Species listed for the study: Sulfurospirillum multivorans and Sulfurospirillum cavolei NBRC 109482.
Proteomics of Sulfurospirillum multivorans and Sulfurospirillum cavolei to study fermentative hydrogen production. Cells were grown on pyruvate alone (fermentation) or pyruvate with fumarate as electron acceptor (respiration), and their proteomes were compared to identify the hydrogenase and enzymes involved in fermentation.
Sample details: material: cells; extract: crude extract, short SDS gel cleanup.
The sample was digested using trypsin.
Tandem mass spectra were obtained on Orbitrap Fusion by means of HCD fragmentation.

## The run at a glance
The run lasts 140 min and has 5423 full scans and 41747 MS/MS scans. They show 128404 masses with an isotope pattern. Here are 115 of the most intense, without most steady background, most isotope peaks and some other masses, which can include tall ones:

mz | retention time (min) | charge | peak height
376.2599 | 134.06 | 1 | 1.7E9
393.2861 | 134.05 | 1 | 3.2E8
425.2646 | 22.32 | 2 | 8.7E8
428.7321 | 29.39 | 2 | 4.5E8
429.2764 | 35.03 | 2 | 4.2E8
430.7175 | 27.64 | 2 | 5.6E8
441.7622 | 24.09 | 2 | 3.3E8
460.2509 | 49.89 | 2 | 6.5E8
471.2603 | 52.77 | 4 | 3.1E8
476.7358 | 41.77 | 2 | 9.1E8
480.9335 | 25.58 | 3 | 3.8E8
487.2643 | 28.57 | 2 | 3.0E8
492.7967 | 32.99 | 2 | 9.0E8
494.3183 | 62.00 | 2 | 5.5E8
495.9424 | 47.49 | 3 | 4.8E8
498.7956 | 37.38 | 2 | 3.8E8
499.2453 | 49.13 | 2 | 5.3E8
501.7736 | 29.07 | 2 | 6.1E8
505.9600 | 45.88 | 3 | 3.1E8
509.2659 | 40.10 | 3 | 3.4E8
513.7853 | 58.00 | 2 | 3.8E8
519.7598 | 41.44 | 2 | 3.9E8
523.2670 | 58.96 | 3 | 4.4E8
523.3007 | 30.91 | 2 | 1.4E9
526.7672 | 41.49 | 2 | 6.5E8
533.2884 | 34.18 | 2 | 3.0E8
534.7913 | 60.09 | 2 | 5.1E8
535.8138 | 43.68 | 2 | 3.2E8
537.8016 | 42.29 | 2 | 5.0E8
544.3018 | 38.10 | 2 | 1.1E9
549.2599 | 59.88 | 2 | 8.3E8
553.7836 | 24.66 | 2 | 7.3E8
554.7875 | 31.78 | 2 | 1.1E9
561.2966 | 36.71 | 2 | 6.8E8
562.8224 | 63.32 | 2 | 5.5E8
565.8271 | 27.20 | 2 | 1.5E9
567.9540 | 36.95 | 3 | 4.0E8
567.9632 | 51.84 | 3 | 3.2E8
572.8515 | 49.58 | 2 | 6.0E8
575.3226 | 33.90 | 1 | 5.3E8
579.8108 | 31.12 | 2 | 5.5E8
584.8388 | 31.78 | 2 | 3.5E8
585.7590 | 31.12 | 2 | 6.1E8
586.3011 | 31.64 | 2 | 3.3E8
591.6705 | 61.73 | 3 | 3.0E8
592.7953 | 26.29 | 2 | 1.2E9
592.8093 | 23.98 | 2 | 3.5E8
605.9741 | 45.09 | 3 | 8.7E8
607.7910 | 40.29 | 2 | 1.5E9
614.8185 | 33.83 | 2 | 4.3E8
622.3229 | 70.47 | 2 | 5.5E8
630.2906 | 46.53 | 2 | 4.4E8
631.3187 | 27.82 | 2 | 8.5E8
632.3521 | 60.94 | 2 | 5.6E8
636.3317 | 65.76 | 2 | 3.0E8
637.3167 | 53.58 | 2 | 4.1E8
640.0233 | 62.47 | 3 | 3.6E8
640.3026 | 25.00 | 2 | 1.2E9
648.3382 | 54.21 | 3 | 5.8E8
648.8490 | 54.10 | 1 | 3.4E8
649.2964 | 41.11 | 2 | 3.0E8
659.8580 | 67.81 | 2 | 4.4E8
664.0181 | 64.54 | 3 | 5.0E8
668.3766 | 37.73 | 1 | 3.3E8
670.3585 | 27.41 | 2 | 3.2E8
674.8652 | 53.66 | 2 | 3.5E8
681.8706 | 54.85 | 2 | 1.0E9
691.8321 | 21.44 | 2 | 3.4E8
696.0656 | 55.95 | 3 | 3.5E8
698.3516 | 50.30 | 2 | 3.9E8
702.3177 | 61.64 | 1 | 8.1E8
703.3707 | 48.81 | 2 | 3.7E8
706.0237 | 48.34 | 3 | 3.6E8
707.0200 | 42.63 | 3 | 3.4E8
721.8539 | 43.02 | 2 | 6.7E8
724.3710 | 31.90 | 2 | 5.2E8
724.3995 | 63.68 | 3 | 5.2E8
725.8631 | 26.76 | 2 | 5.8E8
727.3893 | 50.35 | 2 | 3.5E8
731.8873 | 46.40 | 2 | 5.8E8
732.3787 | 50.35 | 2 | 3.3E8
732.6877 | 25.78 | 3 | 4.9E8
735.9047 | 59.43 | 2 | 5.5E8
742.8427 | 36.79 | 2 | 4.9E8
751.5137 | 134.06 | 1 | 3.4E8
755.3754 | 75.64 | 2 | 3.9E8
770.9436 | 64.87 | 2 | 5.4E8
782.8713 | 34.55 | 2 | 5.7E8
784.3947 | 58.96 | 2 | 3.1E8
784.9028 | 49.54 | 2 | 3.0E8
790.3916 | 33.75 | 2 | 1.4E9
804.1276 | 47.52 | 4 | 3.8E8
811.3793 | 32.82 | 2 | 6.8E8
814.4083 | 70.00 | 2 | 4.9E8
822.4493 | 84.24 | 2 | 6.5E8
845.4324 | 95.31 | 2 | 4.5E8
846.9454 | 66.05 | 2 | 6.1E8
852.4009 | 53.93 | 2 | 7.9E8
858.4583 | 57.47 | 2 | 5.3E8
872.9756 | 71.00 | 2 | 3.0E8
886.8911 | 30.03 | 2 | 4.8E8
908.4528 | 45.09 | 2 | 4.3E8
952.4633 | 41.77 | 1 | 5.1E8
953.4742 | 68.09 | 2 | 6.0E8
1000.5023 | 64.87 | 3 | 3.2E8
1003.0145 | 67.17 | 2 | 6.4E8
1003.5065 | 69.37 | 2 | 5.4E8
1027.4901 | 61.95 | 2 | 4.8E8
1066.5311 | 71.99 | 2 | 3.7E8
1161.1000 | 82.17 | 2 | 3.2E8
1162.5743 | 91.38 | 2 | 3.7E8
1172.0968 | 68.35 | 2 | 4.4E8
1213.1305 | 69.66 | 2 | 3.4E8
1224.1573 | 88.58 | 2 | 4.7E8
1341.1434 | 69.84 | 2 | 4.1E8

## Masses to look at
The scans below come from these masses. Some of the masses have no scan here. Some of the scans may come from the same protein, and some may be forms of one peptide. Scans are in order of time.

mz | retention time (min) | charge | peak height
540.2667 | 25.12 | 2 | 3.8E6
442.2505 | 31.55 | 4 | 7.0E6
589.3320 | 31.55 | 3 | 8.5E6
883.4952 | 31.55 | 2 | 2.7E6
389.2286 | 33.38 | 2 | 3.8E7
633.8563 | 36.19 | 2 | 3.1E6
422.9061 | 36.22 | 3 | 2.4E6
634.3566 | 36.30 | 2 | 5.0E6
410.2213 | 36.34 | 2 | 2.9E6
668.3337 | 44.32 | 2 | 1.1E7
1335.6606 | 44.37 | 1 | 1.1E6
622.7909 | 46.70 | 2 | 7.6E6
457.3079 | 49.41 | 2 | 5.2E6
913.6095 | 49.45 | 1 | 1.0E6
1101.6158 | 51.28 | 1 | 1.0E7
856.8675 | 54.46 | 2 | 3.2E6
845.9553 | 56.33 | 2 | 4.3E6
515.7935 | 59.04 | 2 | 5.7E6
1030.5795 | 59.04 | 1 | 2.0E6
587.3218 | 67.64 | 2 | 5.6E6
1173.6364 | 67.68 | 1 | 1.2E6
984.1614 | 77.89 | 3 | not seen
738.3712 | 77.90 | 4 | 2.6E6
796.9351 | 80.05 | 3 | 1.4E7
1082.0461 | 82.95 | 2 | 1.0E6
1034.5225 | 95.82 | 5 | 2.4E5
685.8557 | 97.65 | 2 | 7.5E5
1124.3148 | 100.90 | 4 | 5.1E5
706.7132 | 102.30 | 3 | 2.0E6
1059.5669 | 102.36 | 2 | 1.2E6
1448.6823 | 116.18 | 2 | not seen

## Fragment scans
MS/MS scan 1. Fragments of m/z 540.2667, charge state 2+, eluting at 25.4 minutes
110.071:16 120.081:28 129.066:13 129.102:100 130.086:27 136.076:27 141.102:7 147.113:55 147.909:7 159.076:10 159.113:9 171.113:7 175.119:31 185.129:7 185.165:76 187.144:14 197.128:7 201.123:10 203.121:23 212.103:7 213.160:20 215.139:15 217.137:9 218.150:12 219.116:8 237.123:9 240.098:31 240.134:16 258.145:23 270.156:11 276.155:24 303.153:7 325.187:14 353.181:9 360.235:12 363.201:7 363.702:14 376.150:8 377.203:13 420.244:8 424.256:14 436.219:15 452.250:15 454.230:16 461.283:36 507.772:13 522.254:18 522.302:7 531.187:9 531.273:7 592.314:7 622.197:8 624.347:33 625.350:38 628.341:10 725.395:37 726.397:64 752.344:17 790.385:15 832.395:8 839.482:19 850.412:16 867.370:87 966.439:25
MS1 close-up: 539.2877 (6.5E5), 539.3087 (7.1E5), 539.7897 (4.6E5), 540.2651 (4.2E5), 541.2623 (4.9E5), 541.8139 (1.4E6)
Annotation: 147.113 y1; 592.314 y5; 752.344 y6; 867.370 y7; 966.439 y8; 213.160 b2; 129.102 y1-H2O; 130.086 y1-NH3; 185.165 a2
ID: IVDC(cam)SC(cam)VVK - secure, 99%
Protein: Uncharacterized protein (SMUL_1771, A0AA86ALR4)

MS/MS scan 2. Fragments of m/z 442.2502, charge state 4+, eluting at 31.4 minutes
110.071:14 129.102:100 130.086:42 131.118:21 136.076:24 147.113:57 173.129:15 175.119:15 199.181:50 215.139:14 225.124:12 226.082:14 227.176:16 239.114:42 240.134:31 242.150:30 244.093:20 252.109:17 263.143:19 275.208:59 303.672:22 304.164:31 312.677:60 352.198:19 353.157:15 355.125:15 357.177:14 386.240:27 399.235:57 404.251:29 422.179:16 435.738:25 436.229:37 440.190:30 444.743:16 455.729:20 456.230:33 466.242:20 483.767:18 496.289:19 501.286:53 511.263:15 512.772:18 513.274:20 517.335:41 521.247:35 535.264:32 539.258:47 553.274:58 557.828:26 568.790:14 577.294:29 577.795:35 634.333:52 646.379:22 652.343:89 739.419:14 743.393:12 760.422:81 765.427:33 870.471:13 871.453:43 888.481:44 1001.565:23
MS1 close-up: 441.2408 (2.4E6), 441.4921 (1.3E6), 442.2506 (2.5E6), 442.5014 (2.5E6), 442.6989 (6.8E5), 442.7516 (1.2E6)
Annotation: 147.113 y1; 275.208 y2; 404.251 y3; 517.335 y4; 646.379 y5; 760.422 y6; 888.481 y7; 444.743 y7++; 1001.565 y8; 501.286 y8++; 557.828 y9++; 215.139 b2; 352.198 b3; 466.242 b4; 553.274 b5; 652.343 b6; 765.427 b7; 129.102 y1-H2O; 130.086 y1-NH3; 386.240 y3-H2O; 743.393 y6-NH3; 870.471 y7-H2O; 871.453 y7-NH3; 435.738 y7-H2O++; 436.229 y7-NH3++; 535.264 b5-H2O; 634.333 b6-H2O; 199.181 int(IL-CO); 226.082 int(NE-H2O); 227.176 int(IL); 239.114 int(TH); 242.150 int(LQ); 244.093 int(NE); 252.109 int(HN); 353.157 int(THN); 357.177 int(NEI); 440.190 int(THNS); 110.071 Imm-H
ID: ITHNSVILQNEIEKK - secure, 99%
Protein: Uncharacterized protein (SMUL_1493, A0AA86DY40)

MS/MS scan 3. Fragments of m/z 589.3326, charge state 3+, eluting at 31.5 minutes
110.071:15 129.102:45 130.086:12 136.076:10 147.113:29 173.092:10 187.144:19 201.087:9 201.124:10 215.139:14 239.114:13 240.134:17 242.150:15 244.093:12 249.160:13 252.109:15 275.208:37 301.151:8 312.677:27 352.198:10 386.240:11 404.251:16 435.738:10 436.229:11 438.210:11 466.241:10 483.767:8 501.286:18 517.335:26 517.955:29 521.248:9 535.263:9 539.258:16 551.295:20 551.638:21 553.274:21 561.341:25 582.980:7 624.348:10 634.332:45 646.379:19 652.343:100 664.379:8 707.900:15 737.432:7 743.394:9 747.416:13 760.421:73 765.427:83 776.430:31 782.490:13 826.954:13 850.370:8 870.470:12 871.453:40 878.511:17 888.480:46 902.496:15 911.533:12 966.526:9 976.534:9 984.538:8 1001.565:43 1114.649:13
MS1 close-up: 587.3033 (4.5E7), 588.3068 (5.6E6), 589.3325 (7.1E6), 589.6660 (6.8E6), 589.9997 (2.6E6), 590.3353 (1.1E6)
Same neutral mass as scan 2, in a different charge state and at about the same time. Shared peaks include that scan's y2, y3, y4, y5, y6, y7, y8 and y8++.
Annotation: 147.113 y1; 275.208 y2; 404.251 y3; 517.335 y4; 646.379 y5; 760.421 y6; 888.480 y7; 1001.565 y8; 501.286 y8++; 1114.649 y9; 707.900 y12++; 776.430 y13++; 517.955 y13+++; 826.954 y14++; 551.638 y14+++; 215.139 b2; 352.198 b3; 466.241 b4; 553.274 b5; 652.343 b6; 765.427 b7; 878.511 b8; 129.102 y1-H2O; 130.086 y1-NH3; 386.240 y3-H2O; 743.394 y6-NH3; 870.470 y7-H2O; 871.453 y7-NH3; 435.738 y7-H2O++; 436.229 y7-NH3++; 984.538 y8-NH3; 535.263 b5-H2O; 634.332 b6-H2O; 747.416 b7-H2O; 187.144 a2; 624.348 a6; 737.432 a7; 239.114 int(TH); 242.150 int(LQ); 244.093 int(NE); 252.109 int(HN); 301.151 int(NSV); 438.210 int(HNSV); 110.071 Imm-H
ID: ITHNSVILQNEIEKK - secure, 99%
Protein: Uncharacterized protein (SMUL_1493, A0AA86DY40)

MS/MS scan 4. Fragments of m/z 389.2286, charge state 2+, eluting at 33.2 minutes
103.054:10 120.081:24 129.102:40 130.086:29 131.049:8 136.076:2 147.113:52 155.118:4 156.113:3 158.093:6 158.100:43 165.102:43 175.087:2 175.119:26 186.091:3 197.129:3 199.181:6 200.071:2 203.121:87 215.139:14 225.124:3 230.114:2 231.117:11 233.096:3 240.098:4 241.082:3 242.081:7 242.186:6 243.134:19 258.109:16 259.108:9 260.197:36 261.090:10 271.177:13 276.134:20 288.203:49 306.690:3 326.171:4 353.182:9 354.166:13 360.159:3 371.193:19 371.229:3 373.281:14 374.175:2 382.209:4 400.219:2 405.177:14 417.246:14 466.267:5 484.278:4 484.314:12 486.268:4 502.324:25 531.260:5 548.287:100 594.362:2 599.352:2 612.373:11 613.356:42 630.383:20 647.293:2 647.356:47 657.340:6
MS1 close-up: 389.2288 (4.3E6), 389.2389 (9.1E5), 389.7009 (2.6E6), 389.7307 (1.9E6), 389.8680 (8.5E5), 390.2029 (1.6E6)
Annotation: 147.113 y1; 260.197 y2; 373.281 y3; 405.177 b4; 129.102 y1-H2O; 130.086 y1-NH3; 242.186 y2-H2O; 484.314 y5-NH3; 259.108 b2-H2O; 120.081 Imm-F
ID: EFAGIIK - uncertain, 45%; alternatively GAEFILK - outside chance, 15%

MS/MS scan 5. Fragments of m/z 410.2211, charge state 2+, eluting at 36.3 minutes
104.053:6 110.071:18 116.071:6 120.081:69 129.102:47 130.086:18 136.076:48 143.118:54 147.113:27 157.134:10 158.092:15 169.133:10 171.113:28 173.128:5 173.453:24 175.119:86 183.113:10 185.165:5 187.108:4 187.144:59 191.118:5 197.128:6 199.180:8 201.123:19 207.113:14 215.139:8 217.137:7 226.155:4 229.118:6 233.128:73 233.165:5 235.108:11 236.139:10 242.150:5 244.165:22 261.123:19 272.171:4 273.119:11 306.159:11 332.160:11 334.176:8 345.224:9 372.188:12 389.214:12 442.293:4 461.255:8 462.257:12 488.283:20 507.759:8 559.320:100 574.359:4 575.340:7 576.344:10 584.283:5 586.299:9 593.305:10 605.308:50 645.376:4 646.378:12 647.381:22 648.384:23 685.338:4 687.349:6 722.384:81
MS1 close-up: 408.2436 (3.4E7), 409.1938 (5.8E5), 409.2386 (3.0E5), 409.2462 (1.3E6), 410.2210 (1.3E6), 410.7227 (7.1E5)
Annotation: 175.119 y1; 306.159 y2; 605.308 y5; 215.139 b2; 158.092 y1-NH3; 197.128 b2-H2O; 187.144 a2; 244.165 a3; 104.053 Imm-M
ID: TLGLEMR - outside chance, 25%
Protein: Flavoprotein (SMUL_0815, A0AA86DXI4), if the peptide is right

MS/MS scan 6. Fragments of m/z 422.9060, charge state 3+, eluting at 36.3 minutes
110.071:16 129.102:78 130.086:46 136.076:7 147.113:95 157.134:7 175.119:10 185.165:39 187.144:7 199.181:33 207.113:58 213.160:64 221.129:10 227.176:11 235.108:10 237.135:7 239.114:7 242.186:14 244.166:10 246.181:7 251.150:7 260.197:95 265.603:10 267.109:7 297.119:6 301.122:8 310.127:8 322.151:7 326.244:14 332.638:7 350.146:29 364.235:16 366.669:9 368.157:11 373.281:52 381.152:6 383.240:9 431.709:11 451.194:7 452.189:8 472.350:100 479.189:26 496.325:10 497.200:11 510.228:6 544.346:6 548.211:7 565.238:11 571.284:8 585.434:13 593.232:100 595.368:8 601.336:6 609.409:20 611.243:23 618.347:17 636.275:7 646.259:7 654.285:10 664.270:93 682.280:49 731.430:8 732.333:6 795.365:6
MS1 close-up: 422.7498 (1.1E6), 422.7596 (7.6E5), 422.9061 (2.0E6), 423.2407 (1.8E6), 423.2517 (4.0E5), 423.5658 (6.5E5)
Annotation: 147.113 y1; 260.197 y2; 373.281 y3; 187.144 y3++; 472.350 y4; 585.434 y5; 368.157 b3; 497.200 b4; 611.243 b5; 682.280 b6; 795.365 b7; 129.102 y1-H2O; 130.086 y1-NH3; 242.186 y2-H2O; 350.146 b3-H2O; 479.189 b4-H2O; 593.232 b5-H2O; 297.119 b5-H2O++; 664.270 b6-H2O; 332.638 b6-H2O++; 654.285 a6; 185.165 int(IV-CO); 199.181 int(LL-CO); 213.160 int(IV); 227.176 int(LL); 239.114 int(TH); 267.109 int(HE); 326.244 int(IVL); 381.152 int(HEN); 452.189 int(HENA); 110.071 Imm-H
ID: ETHENAIVLLK - secure, 99%
Protein: CBS domain-containing protein (SMUL_2091, A0AA86APQ3)

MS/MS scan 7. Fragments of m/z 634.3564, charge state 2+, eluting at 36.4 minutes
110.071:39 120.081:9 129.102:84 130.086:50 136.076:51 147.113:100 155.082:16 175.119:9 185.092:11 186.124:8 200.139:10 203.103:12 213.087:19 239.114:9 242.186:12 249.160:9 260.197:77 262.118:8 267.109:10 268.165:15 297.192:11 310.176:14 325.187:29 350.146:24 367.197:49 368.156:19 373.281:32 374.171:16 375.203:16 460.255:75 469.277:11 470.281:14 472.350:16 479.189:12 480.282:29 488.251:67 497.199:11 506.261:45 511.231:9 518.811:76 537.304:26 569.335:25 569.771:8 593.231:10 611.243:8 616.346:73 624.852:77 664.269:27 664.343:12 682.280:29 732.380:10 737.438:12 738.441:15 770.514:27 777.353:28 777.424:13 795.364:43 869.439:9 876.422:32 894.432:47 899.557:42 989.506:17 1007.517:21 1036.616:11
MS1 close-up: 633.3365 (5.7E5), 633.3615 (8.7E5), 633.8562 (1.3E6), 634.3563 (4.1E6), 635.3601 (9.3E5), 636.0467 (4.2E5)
Annotation: 147.113 y1; 260.197 y2; 373.281 y3; 472.350 y4; 770.514 y7; 899.557 y8; 1036.616 y9; 518.811 y9++; 569.335 y10++; 368.156 b3; 497.199 b4; 611.243 b5; 682.280 b6; 795.364 b7; 894.432 b8; 1007.517 b9; 129.102 y1-H2O; 130.086 y1-NH3; 242.186 y2-H2O; 213.087 b2-H2O; 350.146 b3-H2O; 479.189 b4-H2O; 593.231 b5-H2O; 664.269 b6-H2O; 777.353 b7-H2O; 876.422 b8-H2O; 989.506 b9-H2O; 203.103 a2; 624.852 p-H2O++; 239.114 int(TH); 267.109 int(HE); 110.071 Imm-H
ID: ETHENAIVLLK selected as M+1 - secure, 99%
Protein: CBS domain-containing protein (SMUL_2091, A0AA86APQ3)

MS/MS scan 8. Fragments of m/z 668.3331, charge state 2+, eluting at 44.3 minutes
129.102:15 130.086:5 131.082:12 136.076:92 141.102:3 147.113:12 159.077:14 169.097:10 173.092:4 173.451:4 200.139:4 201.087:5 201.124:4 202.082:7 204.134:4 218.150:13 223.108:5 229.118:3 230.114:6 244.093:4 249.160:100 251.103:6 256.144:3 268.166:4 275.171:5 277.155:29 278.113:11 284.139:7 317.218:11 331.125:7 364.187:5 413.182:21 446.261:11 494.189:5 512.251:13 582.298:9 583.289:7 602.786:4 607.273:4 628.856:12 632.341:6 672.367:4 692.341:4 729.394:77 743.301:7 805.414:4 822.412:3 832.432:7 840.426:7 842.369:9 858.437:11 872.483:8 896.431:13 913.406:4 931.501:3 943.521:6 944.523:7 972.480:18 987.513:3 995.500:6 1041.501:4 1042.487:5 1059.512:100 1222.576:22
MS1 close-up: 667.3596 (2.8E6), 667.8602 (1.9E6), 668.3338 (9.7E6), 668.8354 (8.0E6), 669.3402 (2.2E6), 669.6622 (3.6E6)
Annotation: 147.113 y1; 218.150 y2; 317.218 y3; 446.261 y4; 632.341 y5; 729.394 y6; 858.437 y7; 972.480 y8; 1059.512 y9; 1222.576 y10; 277.155 b2; 364.187 b3; 607.273 b5; 129.102 y1-H2O; 130.086 y1-NH3; 200.139 y2-H2O; 201.124 y2-NH3; 840.426 y7-H2O; 1041.501 y9-H2O; 1042.487 y9-NH3; 602.786 y10-H2O++; 249.160 a2; 202.082 int(SN); 223.108 int(YS-CO); 229.118 int(EV); 244.093 int(NE); 251.103 int(YS); 256.144 int(PW-CO); 284.139 int(PW); 331.125 int(SNE); 413.182 int(EPW); 494.189 int(YSNE); 512.251 int(PWEV); 583.289 int(PWEVA); 136.076 Imm-Y
ID: IYSNEPWEVAK - secure, 99%
Protein: 1-(5-phosphoribosyl)-5-[(5-phosphoribosylamino)methylideneamino] imidazole-4-carboxamide isomerase (hisA, A0AA86AQ78)

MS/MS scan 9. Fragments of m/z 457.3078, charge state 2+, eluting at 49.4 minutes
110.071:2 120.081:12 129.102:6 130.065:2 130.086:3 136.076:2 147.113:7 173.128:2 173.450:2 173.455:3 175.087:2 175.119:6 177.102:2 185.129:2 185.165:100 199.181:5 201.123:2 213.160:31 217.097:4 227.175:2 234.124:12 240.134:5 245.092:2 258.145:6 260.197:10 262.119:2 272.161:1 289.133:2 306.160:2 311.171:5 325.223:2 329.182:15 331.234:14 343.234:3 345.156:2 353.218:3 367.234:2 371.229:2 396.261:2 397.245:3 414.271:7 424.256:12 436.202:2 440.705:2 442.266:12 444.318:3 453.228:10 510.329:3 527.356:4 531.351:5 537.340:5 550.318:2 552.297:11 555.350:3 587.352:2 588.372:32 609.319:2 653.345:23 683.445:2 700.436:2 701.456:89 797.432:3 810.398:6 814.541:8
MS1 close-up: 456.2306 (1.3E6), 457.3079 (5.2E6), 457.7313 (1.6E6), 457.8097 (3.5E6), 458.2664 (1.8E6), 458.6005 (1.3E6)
Annotation: 147.113 y1; 260.197 y2; 331.234 y3; 444.318 y4; 531.351 y5; 588.372 y6; 701.456 y7; 814.541 y8; 213.160 b2; 129.102 y1-H2O; 130.086 y1-NH3; 683.445 y7-H2O; 185.165 a2; 173.128 int(SI-CO); 185.129 int(IA); 199.181 int(IL-CO); 201.123 int(SI); 227.175 int(IL); 240.134 int(LGS-H2O); 258.145 int(LGS); 272.161 int(SIA); 329.182 int(GSIA); 371.229 int(ILGS)
ID: VILGSIALK - secure, 99%
Protein: 1-(5-phosphoribosyl)-5-[(5-phosphoribosylamino)methylideneamino] imidazole-4-carboxamide isomerase (hisA, A0AA86AQ78)

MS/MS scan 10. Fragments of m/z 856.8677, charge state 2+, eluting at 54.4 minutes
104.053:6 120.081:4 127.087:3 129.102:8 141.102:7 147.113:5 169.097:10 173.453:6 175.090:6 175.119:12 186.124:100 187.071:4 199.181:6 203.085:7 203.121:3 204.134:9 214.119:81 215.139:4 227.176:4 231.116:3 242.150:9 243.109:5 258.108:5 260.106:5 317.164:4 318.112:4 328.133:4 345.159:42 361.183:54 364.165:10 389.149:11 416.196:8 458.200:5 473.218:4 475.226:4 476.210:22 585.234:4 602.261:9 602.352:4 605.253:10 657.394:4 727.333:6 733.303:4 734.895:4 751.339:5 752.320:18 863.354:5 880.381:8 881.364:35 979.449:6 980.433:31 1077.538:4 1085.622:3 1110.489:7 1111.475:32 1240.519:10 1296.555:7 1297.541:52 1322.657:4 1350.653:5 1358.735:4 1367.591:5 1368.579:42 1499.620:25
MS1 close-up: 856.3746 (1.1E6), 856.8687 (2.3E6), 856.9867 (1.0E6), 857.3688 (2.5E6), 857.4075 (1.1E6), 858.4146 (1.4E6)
Annotation: no ion series assigned
ID: not identified

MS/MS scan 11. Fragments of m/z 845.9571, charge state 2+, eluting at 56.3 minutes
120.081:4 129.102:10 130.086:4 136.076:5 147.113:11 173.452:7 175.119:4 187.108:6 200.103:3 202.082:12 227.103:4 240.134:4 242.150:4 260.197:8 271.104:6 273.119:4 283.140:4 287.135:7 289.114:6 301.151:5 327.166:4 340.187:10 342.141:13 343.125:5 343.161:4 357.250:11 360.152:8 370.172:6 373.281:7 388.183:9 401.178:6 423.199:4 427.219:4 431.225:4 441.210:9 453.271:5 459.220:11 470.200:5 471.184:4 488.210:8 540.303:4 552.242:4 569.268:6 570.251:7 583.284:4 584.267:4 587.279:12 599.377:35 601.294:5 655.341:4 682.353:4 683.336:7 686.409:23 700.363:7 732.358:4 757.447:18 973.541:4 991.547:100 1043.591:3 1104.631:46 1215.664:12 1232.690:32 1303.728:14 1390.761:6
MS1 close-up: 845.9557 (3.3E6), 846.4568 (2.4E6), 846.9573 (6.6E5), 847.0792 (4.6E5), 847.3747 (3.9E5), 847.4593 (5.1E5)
Annotation: 147.113 y1; 260.197 y2; 373.281 y3; 599.377 y5; 686.409 y6; 757.447 y7; 991.547 y9; 1104.631 y10; 1232.690 y11; 1303.728 y12; 1390.761 y13; 187.108 b2; 301.151 b3; 388.183 b4; 459.220 b5; 587.279 b6; 700.363 b7; 129.102 y1-H2O; 130.086 y1-NH3; 973.541 y9-H2O; 1215.664 y11-NH3; 283.140 b3-H2O; 370.172 b4-H2O; 441.210 b5-H2O; 569.268 b6-H2O; 570.251 b6-NH3; 682.353 b7-H2O; 683.336 b7-NH3; 431.225 a5; 200.103 int(AQ); 202.082 int(SN); 227.103 int(PE); 242.150 int(QI); 271.104 int(SNS-H2O); 273.119 int(NSA); 287.135 int(SAQ); 289.114 int(SNS); 340.187 int(PEL); 343.161 int(SASP); 360.152 int(SNSA); 401.178 int(NSAQ); 427.219 int(SPEL); 453.271 int(PELI); 120.081 Imm-F
ID: VSNSAQIFSASPELIK - secure, 99%
Protein: Carboxymuconolactone decarboxylase-like domain-containing protein (SMUL_0058, A0AA86AIM3)

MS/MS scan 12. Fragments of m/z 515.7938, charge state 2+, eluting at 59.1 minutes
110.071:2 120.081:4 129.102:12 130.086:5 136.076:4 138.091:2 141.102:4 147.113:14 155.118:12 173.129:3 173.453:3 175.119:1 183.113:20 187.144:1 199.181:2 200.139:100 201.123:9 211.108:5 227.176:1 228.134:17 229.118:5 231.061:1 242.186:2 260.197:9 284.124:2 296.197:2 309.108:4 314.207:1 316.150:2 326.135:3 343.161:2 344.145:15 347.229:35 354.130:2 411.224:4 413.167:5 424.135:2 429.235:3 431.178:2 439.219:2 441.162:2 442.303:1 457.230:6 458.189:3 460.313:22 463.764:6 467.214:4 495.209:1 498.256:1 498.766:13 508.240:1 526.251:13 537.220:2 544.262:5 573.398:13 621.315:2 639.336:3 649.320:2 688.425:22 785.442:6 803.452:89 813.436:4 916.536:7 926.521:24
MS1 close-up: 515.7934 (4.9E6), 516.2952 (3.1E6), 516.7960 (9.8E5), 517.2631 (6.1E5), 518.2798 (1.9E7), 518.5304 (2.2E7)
Annotation: 147.113 y1; 260.197 y2; 347.229 y3; 460.313 y4; 573.398 y5; 688.425 y6; 803.452 y7; 916.536 y8; 228.134 b2; 343.161 b3; 458.189 b4; 129.102 y1-H2O; 130.086 y1-NH3; 242.186 y2-H2O; 442.303 y4-H2O; 785.442 y7-H2O; 211.108 b2-NH3; 326.135 b3-NH3; 441.162 b4-NH3; 200.139 a2; 173.129 int(IS-CO); 183.113 int(IS-H2O); 199.181 int(II-CO); 201.123 int(IS); 227.176 int(II); 229.118 int(LD); 231.061 int(DD); 296.197 int(IIS-H2O); 314.207 int(IIS); 344.145 int(LDD); 429.235 int(DIIS); 457.230 int(LDDI)
ID: NLDDIISLK - secure, 99%
Protein: 1-(5-phosphoribosyl)-5-[(5-phosphoribosylamino)methylideneamino] imidazole-4-carboxamide isomerase (hisA, A0AA86AQ78)

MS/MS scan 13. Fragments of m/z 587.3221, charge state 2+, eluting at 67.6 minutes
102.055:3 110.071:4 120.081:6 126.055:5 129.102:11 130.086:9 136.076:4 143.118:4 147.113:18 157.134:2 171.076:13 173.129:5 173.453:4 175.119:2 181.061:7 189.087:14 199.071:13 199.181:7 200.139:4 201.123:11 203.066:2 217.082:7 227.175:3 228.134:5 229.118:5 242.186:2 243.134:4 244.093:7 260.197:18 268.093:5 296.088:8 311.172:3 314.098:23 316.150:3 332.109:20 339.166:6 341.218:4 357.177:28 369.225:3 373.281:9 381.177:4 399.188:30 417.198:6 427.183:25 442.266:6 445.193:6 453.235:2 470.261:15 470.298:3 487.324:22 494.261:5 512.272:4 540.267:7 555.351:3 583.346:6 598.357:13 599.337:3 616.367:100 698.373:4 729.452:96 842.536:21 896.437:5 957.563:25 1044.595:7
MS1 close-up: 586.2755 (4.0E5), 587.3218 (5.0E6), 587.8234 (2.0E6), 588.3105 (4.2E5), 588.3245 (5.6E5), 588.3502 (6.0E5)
Annotation: 147.113 y1; 260.197 y2; 373.281 y3; 487.324 y4; 616.367 y5; 729.452 y6; 842.536 y7; 957.563 y8; 1044.595 y9; 217.082 b2; 332.109 b3; 445.193 b4; 129.102 y1-H2O; 130.086 y1-NH3; 242.186 y2-H2O; 470.298 y4-NH3; 598.357 y5-H2O; 599.337 y5-NH3; 199.071 b2-H2O; 314.098 b3-H2O; 427.183 b4-H2O; 540.267 b5-H2O; 896.437 b8-H2O; 102.055 a1; 189.087 a2; 417.198 a4; 199.181 int(LI-CO); 200.139 int(NL-CO); 201.123 int(DL-CO); 203.066 int(SD); 227.175 int(LI); 228.134 int(NL); 229.118 int(DL); 243.134 int(IE); 244.093 int(EN); 316.150 int(SDL); 339.166 int(IEN-H2O); 341.218 int(NLL); 357.177 int(IEN); 470.261 int(LIEN)
ID: ESDLIENLLK - secure, 99%
Protein: CBS domain-containing protein (SMUL_2091, A0AA86APQ3)

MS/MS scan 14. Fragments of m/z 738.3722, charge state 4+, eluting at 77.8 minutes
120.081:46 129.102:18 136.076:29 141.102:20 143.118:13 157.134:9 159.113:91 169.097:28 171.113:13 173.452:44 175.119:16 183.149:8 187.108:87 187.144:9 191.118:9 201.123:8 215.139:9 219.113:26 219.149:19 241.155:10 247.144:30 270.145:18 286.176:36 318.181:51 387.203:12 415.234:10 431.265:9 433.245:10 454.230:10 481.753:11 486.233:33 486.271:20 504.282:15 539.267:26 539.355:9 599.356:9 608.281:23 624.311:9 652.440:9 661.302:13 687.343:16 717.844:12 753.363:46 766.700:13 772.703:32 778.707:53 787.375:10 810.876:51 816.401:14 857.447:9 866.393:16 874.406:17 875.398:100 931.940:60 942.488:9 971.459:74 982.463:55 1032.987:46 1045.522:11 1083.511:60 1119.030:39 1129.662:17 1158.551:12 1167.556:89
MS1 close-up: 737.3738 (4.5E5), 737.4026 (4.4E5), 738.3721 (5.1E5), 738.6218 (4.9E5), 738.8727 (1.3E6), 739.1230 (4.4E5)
Annotation: 175.119 y1; 481.753 y7++; 539.267 y8++; 661.302 y10++; 717.844 y11++; 753.363 y12++; 810.876 y13++; 875.398 y14++; 931.940 y15++; 982.463 y16++; 1032.987 y17++; 1083.511 y18++; 1119.030 y19++; 1167.556 y20++; 778.707 y20+++; 816.401 y21+++; 187.108 b2; 286.176 b3; 433.245 b4; 504.282 b5; 866.393 y14-H2O++; 1158.551 y20-H2O++; 169.097 b2-H2O; 415.234 b4-H2O; 486.271 b5-H2O; 599.356 b6-H2O; 159.113 a2; 187.144 int(TI-CO); 191.118 int(FA-CO); 215.139 int(TI); 219.113 int(FA); 219.149 int(VF-CO); 247.144 int(VF); 270.145 int(PAT); 318.181 int(VFA); 431.265 int(VFAL); 120.081 Imm-F; 136.076 Imm-Y
ID: SVVFALPATTTIEDAIEDDRMYIHSR - secure, 99%
Protein: CBS domain-containing protein (SMUL_2091, A0AA86APQ3)
Further peaks fit a co-eluting peptide: ASFSVVKPLSLIPSYFSNTR (3+, m/z 738.41): 624.311 y5; 787.375 y6; 874.406 y7; 971.459 y8; 1129.662 b11

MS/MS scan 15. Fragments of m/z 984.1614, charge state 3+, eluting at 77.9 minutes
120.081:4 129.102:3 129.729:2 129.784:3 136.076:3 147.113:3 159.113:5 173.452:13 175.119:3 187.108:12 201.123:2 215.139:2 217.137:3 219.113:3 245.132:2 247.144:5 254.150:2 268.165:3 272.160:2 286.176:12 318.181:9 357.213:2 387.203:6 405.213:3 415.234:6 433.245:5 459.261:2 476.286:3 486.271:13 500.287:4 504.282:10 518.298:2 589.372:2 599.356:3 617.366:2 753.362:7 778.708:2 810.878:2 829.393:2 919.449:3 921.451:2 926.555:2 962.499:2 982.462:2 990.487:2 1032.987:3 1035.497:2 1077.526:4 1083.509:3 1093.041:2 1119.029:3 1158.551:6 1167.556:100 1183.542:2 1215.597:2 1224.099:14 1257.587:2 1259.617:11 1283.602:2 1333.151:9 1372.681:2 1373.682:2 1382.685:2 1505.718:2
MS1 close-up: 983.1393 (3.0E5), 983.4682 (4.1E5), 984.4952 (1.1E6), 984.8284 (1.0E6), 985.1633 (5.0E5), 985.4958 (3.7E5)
Same neutral mass as scan 14, in a different charge state and at about the same time. The peaks in common include scan 14's y1, y12++, y13++, y16++, y17++, y18++, y19++ and y20++.
Annotation: 175.119 y1; 962.499 y7; 1077.526 y8; 1505.718 y12; 753.362 y12++; 810.878 y13++; 982.462 y16++; 1032.987 y17++; 1083.509 y18++; 1119.029 y19++; 1167.556 y20++; 1224.099 y21++; 1259.617 y22++; 1333.151 y23++; 1382.685 y24++; 187.108 b2; 286.176 b3; 433.245 b4; 504.282 b5; 617.366 b6; 1158.551 y20-H2O++; 1373.682 y24-H2O++; 268.165 b3-H2O; 415.234 b4-H2O; 486.271 b5-H2O; 599.356 b6-H2O; 159.113 a2; 476.286 a5; 589.372 a6; 215.139 int(TI); 219.113 int(FA); 247.144 int(VF); 318.181 int(VFA); 120.081 Imm-F; 136.076 Imm-Y
ID: SVVFALPATTTIEDAIEDDRMYIHSR - secure, 99%
Protein: CBS domain-containing protein (SMUL_2091, A0AA86APQ3)

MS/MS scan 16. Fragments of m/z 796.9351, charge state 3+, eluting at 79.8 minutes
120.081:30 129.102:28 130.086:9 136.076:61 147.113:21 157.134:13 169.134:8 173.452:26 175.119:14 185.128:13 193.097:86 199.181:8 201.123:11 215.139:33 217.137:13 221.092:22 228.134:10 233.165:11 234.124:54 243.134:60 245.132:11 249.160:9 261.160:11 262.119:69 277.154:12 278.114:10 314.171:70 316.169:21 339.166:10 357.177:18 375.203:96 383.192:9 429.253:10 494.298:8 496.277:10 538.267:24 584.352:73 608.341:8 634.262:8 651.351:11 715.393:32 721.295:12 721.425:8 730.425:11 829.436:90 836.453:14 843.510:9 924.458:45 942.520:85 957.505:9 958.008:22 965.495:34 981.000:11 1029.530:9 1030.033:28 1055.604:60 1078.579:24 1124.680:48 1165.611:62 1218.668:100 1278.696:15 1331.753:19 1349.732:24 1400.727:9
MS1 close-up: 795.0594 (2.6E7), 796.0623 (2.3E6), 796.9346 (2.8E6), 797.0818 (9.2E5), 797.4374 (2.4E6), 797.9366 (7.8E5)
Annotation: no ion series assigned
ID: not identified

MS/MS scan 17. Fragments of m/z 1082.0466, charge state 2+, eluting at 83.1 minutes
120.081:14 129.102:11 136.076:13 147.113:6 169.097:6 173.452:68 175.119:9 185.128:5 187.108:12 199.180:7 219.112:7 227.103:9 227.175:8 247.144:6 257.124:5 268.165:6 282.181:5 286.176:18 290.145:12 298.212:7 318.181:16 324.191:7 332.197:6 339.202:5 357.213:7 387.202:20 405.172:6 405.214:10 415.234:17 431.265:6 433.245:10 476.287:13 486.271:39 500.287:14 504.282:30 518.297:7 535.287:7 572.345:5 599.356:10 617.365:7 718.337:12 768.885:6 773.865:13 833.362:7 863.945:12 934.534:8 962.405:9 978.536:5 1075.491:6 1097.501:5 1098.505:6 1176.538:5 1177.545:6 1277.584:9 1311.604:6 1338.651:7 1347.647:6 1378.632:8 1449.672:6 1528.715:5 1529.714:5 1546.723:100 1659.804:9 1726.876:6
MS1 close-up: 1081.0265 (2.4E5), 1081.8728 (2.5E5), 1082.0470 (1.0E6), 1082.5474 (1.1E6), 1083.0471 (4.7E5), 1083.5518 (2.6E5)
Against scan 14, the neutral mass is about 787.38 Da lighter. Recurring here: scan 14's b2, b3, b4, b5 and y1. Moved by the same mass, divided by the ion's charge: scan 14's y20++ to 773.865 (y14++ here).
Annotation: 175.119 y1; 290.145 y2; 405.172 y3; 718.337 y6; 833.362 y7; 962.405 y8; 1075.491 y9; 1176.538 y10; 1277.584 y11; 1378.632 y12; 1449.672 y13; 1546.723 y14; 773.865 y14++; 1659.804 y15; 187.108 b2; 286.176 b3; 433.245 b4; 504.282 b5; 617.365 b6; 1528.715 y14-H2O; 169.097 b2-H2O; 268.165 b3-H2O; 415.234 b4-H2O; 486.271 b5-H2O; 599.356 b6-H2O; 476.287 a5; 185.128 int(AL); 219.112 int(FA); 247.144 int(VF); 282.181 int(ALP); 318.181 int(VFA); 332.197 int(FAL); 431.265 int(VFAL); 120.081 Imm-F; 1177.545 y10 13C; 1529.714 y14-H2O 13C
ID: SVVFALPATTTIEDAIEDDR - secure, 99%
Protein: CBS domain-containing protein (SMUL_2091, A0AA86APQ3)

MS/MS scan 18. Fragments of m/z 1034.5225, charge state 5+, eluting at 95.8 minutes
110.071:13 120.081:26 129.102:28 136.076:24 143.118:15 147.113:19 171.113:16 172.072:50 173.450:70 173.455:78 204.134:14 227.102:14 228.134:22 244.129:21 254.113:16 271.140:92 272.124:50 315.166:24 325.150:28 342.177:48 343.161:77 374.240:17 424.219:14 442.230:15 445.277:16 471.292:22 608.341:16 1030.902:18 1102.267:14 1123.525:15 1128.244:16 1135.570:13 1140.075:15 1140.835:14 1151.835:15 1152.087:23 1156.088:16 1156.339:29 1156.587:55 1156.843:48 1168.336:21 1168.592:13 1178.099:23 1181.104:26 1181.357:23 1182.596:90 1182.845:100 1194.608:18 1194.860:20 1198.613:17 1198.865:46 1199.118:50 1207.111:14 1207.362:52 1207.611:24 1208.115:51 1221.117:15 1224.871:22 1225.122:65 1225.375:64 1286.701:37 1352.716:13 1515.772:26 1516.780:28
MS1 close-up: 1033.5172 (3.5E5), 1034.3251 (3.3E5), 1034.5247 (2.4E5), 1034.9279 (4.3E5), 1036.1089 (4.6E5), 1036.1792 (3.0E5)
Annotation: no ion series assigned
ID: unassigned

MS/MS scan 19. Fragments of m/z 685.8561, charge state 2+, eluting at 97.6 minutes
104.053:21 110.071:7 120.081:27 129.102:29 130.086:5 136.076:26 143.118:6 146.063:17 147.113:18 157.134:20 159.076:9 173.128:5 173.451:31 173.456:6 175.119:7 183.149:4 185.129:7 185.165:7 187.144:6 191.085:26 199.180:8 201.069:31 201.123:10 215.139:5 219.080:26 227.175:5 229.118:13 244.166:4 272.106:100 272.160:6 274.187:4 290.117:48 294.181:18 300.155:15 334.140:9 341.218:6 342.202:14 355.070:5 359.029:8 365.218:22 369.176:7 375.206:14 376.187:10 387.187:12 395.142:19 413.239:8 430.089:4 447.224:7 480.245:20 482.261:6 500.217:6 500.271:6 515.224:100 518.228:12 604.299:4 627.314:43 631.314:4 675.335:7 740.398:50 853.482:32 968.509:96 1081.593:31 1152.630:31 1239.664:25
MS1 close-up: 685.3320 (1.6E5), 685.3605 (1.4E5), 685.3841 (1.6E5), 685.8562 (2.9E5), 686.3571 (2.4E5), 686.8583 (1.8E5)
Annotation: 147.113 y1; 294.181 y2; 365.218 y3; 480.245 y4; 627.314 y5; 740.398 y6; 853.482 y7; 968.509 y8; 1081.593 y9; 1152.630 y10; 1239.664 y11; 219.080 b2; 290.117 b3; 518.228 b5; 631.314 b6; 129.102 y1-H2O; 130.086 y1-NH3; 201.069 b2-H2O; 272.106 b3-H2O; 500.217 b5-H2O; 191.085 a2; 157.134 int(AI-CO); 159.076 int(SA); 185.129 int(AI); 199.180 int(II-CO); 201.123 int(ID-CO); 227.175 int(II); 229.118 int(ID); 272.160 int(SAI); 300.155 int(AID); 334.140 int(FDA); 342.202 int(IDI); 376.187 int(IFD); 387.187 int(SAID); 413.239 int(AIDI); 447.224 int(IFDA); 104.053 Imm-M; 120.081 Imm-F
ID: MSAIDIIFDAFK - secure, 99%
Protein: Carboxymuconolactone decarboxylase-like domain-containing protein (SMUL_0058, A0AA86AIM3)

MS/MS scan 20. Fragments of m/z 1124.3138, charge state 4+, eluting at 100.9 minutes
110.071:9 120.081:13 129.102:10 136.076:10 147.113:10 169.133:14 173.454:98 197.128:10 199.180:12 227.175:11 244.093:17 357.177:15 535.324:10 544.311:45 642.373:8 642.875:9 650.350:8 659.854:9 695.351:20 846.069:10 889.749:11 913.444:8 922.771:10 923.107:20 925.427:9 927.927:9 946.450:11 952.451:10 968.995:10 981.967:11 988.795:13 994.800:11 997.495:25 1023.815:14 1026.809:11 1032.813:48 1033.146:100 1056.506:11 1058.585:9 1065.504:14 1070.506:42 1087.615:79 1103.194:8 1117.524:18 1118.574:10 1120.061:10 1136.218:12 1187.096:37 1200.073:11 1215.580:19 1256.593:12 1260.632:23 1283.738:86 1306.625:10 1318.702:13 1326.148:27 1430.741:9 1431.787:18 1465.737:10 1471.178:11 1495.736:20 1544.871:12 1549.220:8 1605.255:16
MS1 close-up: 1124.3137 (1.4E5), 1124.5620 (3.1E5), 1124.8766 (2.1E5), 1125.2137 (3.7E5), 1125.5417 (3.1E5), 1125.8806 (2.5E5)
Annotation: no ion series assigned
ID: unidentified

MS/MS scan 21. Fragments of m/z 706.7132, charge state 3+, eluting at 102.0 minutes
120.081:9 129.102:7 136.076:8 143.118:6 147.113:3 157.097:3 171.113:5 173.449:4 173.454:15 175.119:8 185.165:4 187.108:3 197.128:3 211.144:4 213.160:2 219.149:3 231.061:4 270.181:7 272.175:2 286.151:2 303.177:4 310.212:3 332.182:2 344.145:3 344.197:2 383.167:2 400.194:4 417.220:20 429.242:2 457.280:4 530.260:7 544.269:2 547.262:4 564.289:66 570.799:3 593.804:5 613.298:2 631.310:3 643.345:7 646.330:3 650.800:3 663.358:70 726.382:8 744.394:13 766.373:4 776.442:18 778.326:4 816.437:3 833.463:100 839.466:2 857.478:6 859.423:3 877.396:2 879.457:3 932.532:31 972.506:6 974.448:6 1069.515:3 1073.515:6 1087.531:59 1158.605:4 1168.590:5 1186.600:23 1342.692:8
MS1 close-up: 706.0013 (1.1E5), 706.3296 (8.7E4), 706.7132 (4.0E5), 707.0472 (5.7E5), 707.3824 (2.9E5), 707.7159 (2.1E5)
Annotation: 175.119 y1; 303.177 y2; 417.220 y3; 564.289 y4; 663.358 y5; 332.182 y5++; 776.442 y6; 833.463 y7; 932.532 y8; 211.144 b2; 310.212 b3; 457.280 b4; 643.345 b6; 744.394 b7; 857.478 b8; 972.506 b9; 1087.531 b10; 1186.600 b11; 1342.692 b13; 286.151 y2-NH3; 400.194 y3-NH3; 547.262 y4-NH3; 646.330 y5-NH3; 816.437 y7-NH3; 726.382 b7-H2O; 839.466 b8-H2O; 1069.515 b10-H2O; 1168.590 b11-H2O; 1158.605 a11; 129.102 int(VG-CO); 143.118 int(GI-CO); 157.097 int(VG); 171.113 int(GI); 185.165 int(IV-CO); 197.128 int(PV); 213.160 int(IV); 231.061 int(DD); 270.181 int(VGI); 344.145 int(LDD); 344.197 int(PVF); 530.260 int(PVFGE); 631.310 int(PVFGET); 120.081 Imm-F
ID: IPVFGETLDDVVGIVFNQR - secure, 98%
Protein: CBS domain-containing protein (SMUL_2091, A0AA86APQ3)

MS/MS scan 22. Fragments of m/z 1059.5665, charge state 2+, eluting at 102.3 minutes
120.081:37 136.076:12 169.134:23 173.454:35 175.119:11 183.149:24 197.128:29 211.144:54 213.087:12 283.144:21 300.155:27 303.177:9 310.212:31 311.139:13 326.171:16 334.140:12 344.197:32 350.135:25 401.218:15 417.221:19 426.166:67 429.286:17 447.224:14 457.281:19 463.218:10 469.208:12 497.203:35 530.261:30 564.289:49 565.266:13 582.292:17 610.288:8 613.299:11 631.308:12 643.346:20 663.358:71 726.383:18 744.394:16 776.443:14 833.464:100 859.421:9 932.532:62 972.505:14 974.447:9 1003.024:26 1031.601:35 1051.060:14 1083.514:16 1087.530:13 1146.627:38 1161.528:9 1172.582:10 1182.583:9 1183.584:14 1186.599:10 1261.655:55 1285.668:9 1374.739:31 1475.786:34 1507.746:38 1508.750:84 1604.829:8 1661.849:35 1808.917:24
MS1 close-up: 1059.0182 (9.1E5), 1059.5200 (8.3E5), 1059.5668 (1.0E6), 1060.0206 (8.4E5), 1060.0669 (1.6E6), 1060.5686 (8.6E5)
The same neutral mass as scan 21, at another charge and at about the same time. Shared peaks include that scan's y1, y2, y3, y4, y5, y6, y7 and y8.
Annotation: 175.119 y1; 303.177 y2; 417.221 y3; 564.289 y4; 663.358 y5; 776.443 y6; 833.464 y7; 932.532 y8; 1031.601 y9; 1146.627 y10; 1261.655 y11; 1374.739 y12; 1475.786 y13; 1604.829 y14; 1661.849 y15; 1808.917 y16; 1003.024 y18++; 211.144 b2; 310.212 b3; 457.281 b4; 643.346 b6; 744.394 b7; 972.505 b9; 1087.530 b10; 1186.599 b11; 1285.668 b12; 726.383 b7-H2O; 183.149 a2; 429.286 a4; 1051.060 p-NH3++; 169.134 int(PV-CO); 197.128 int(PV); 334.140 int(FGE); 344.197 int(PVF); 401.218 int(PVFG); 530.261 int(PVFGE); 631.308 int(PVFGET); 120.081 Imm-F
ID: IPVFGETLDDVVGIVFNQR - secure, 99%
Protein: CBS domain-containing protein (SMUL_2091, A0AA86APQ3)

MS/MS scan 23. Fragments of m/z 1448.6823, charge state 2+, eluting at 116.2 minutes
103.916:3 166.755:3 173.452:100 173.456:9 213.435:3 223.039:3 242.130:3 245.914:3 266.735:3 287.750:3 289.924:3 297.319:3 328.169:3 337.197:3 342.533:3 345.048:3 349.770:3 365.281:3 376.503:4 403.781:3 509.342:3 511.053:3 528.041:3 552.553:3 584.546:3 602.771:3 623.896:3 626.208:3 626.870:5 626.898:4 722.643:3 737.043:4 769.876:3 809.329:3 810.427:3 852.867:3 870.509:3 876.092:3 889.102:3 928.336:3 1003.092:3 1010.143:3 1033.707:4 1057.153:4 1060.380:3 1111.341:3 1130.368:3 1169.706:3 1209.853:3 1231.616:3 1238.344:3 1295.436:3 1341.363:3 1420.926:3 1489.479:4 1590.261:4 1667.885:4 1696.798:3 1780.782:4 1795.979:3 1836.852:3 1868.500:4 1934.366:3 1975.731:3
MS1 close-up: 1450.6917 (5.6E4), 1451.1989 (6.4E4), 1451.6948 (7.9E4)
Annotation: no ion series assigned
ID: no confident match

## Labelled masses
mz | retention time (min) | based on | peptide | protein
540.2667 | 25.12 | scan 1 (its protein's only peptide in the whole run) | IVDC(cam)SC(cam)VVK | Uncharacterized protein (A0AA86ALR4) (rests on one peptide)
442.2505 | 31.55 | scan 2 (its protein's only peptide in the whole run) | ITHNSVILQNEIEKK | Uncharacterized protein (A0AA86DY40) (rests on one peptide)
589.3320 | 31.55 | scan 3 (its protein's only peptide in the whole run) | ITHNSVILQNEIEKK | Uncharacterized protein (A0AA86DY40) (rests on one peptide)
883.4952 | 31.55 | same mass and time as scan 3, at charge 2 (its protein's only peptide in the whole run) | ITHNSVILQNEIEKK | Uncharacterized protein (A0AA86DY40) (rests on one peptide)
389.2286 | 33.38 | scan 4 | EFAGIIK (only a guess) | -
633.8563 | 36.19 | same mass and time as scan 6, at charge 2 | ETHENAIVLLK | CBS domain-containing protein (A0AA86APQ3)
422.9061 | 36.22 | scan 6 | ETHENAIVLLK | CBS domain-containing protein (A0AA86APQ3)
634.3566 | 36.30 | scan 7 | ETHENAIVLLK selected as M+1 | CBS domain-containing protein (A0AA86APQ3)
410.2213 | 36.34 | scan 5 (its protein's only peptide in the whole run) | TLGLEMR (only a guess) | Flavoprotein (A0AA86DXI4), if the peptide is right (rests on one peptide)
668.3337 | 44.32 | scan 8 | IYSNEPWEVAK | hisA
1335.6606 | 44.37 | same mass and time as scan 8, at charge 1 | IYSNEPWEVAK | hisA
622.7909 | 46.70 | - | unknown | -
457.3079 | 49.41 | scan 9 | VILGSIALK | hisA
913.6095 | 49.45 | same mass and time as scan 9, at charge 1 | VILGSIALK | hisA
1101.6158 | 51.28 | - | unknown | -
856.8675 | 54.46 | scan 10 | unknown | -
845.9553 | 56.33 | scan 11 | VSNSAQIFSASPELIK | Carboxymuconolactone decarboxylase-like domain-containing protein (A0AA86AIM3)
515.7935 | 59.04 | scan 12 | NLDDIISLK | hisA
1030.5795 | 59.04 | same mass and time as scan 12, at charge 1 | NLDDIISLK | hisA
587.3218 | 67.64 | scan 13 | ESDLIENLLK | CBS domain-containing protein (A0AA86APQ3)
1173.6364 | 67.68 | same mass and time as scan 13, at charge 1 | ESDLIENLLK | CBS domain-containing protein (A0AA86APQ3)
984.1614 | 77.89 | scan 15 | SVVFALPATTTIEDAIEDDRMYIHSR | CBS domain-containing protein (A0AA86APQ3)
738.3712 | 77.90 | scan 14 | SVVFALPATTTIEDAIEDDRMYIHSR | CBS domain-containing protein (A0AA86APQ3)
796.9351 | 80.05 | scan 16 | unknown | -
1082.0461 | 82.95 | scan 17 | SVVFALPATTTIEDAIEDDR | CBS domain-containing protein (A0AA86APQ3)
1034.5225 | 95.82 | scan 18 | unknown | -
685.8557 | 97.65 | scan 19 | MSAIDIIFDAFK | Carboxymuconolactone decarboxylase-like domain-containing protein (A0AA86AIM3)
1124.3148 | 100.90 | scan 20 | unknown | -
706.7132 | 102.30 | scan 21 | IPVFGETLDDVVGIVFNQR | CBS domain-containing protein (A0AA86APQ3)
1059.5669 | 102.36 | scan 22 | IPVFGETLDDVVGIVFNQR | CBS domain-containing protein (A0AA86APQ3)
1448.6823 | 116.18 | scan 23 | unknown | -

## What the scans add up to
- Scans 6, 7, 13, 14, 15, 17, 21 and 22: 5 peptides of CBS domain-containing protein (SMUL_2091, A0AA86APQ3). These scans cover residues 39-49, 181-190 and 204-248 of its 358 residues.
- Scans 8, 9 and 12: 3 peptides of 1-(5-phosphoribosyl)-5-[(5-phosphoribosylamino)methylideneamino] imidazole-4-carboxamide isomerase (hisA, A0AA86AQ78). These scans cover residues 27-37, 100-108 and 199-207 of its 240 residues.
- Scans 11 and 19: 2 peptides of Carboxymuconolactone decarboxylase-like domain-containing protein (SMUL_0058, A0AA86AIM3). These scans cover residues 30-45 and 162-173 of its 178 residues.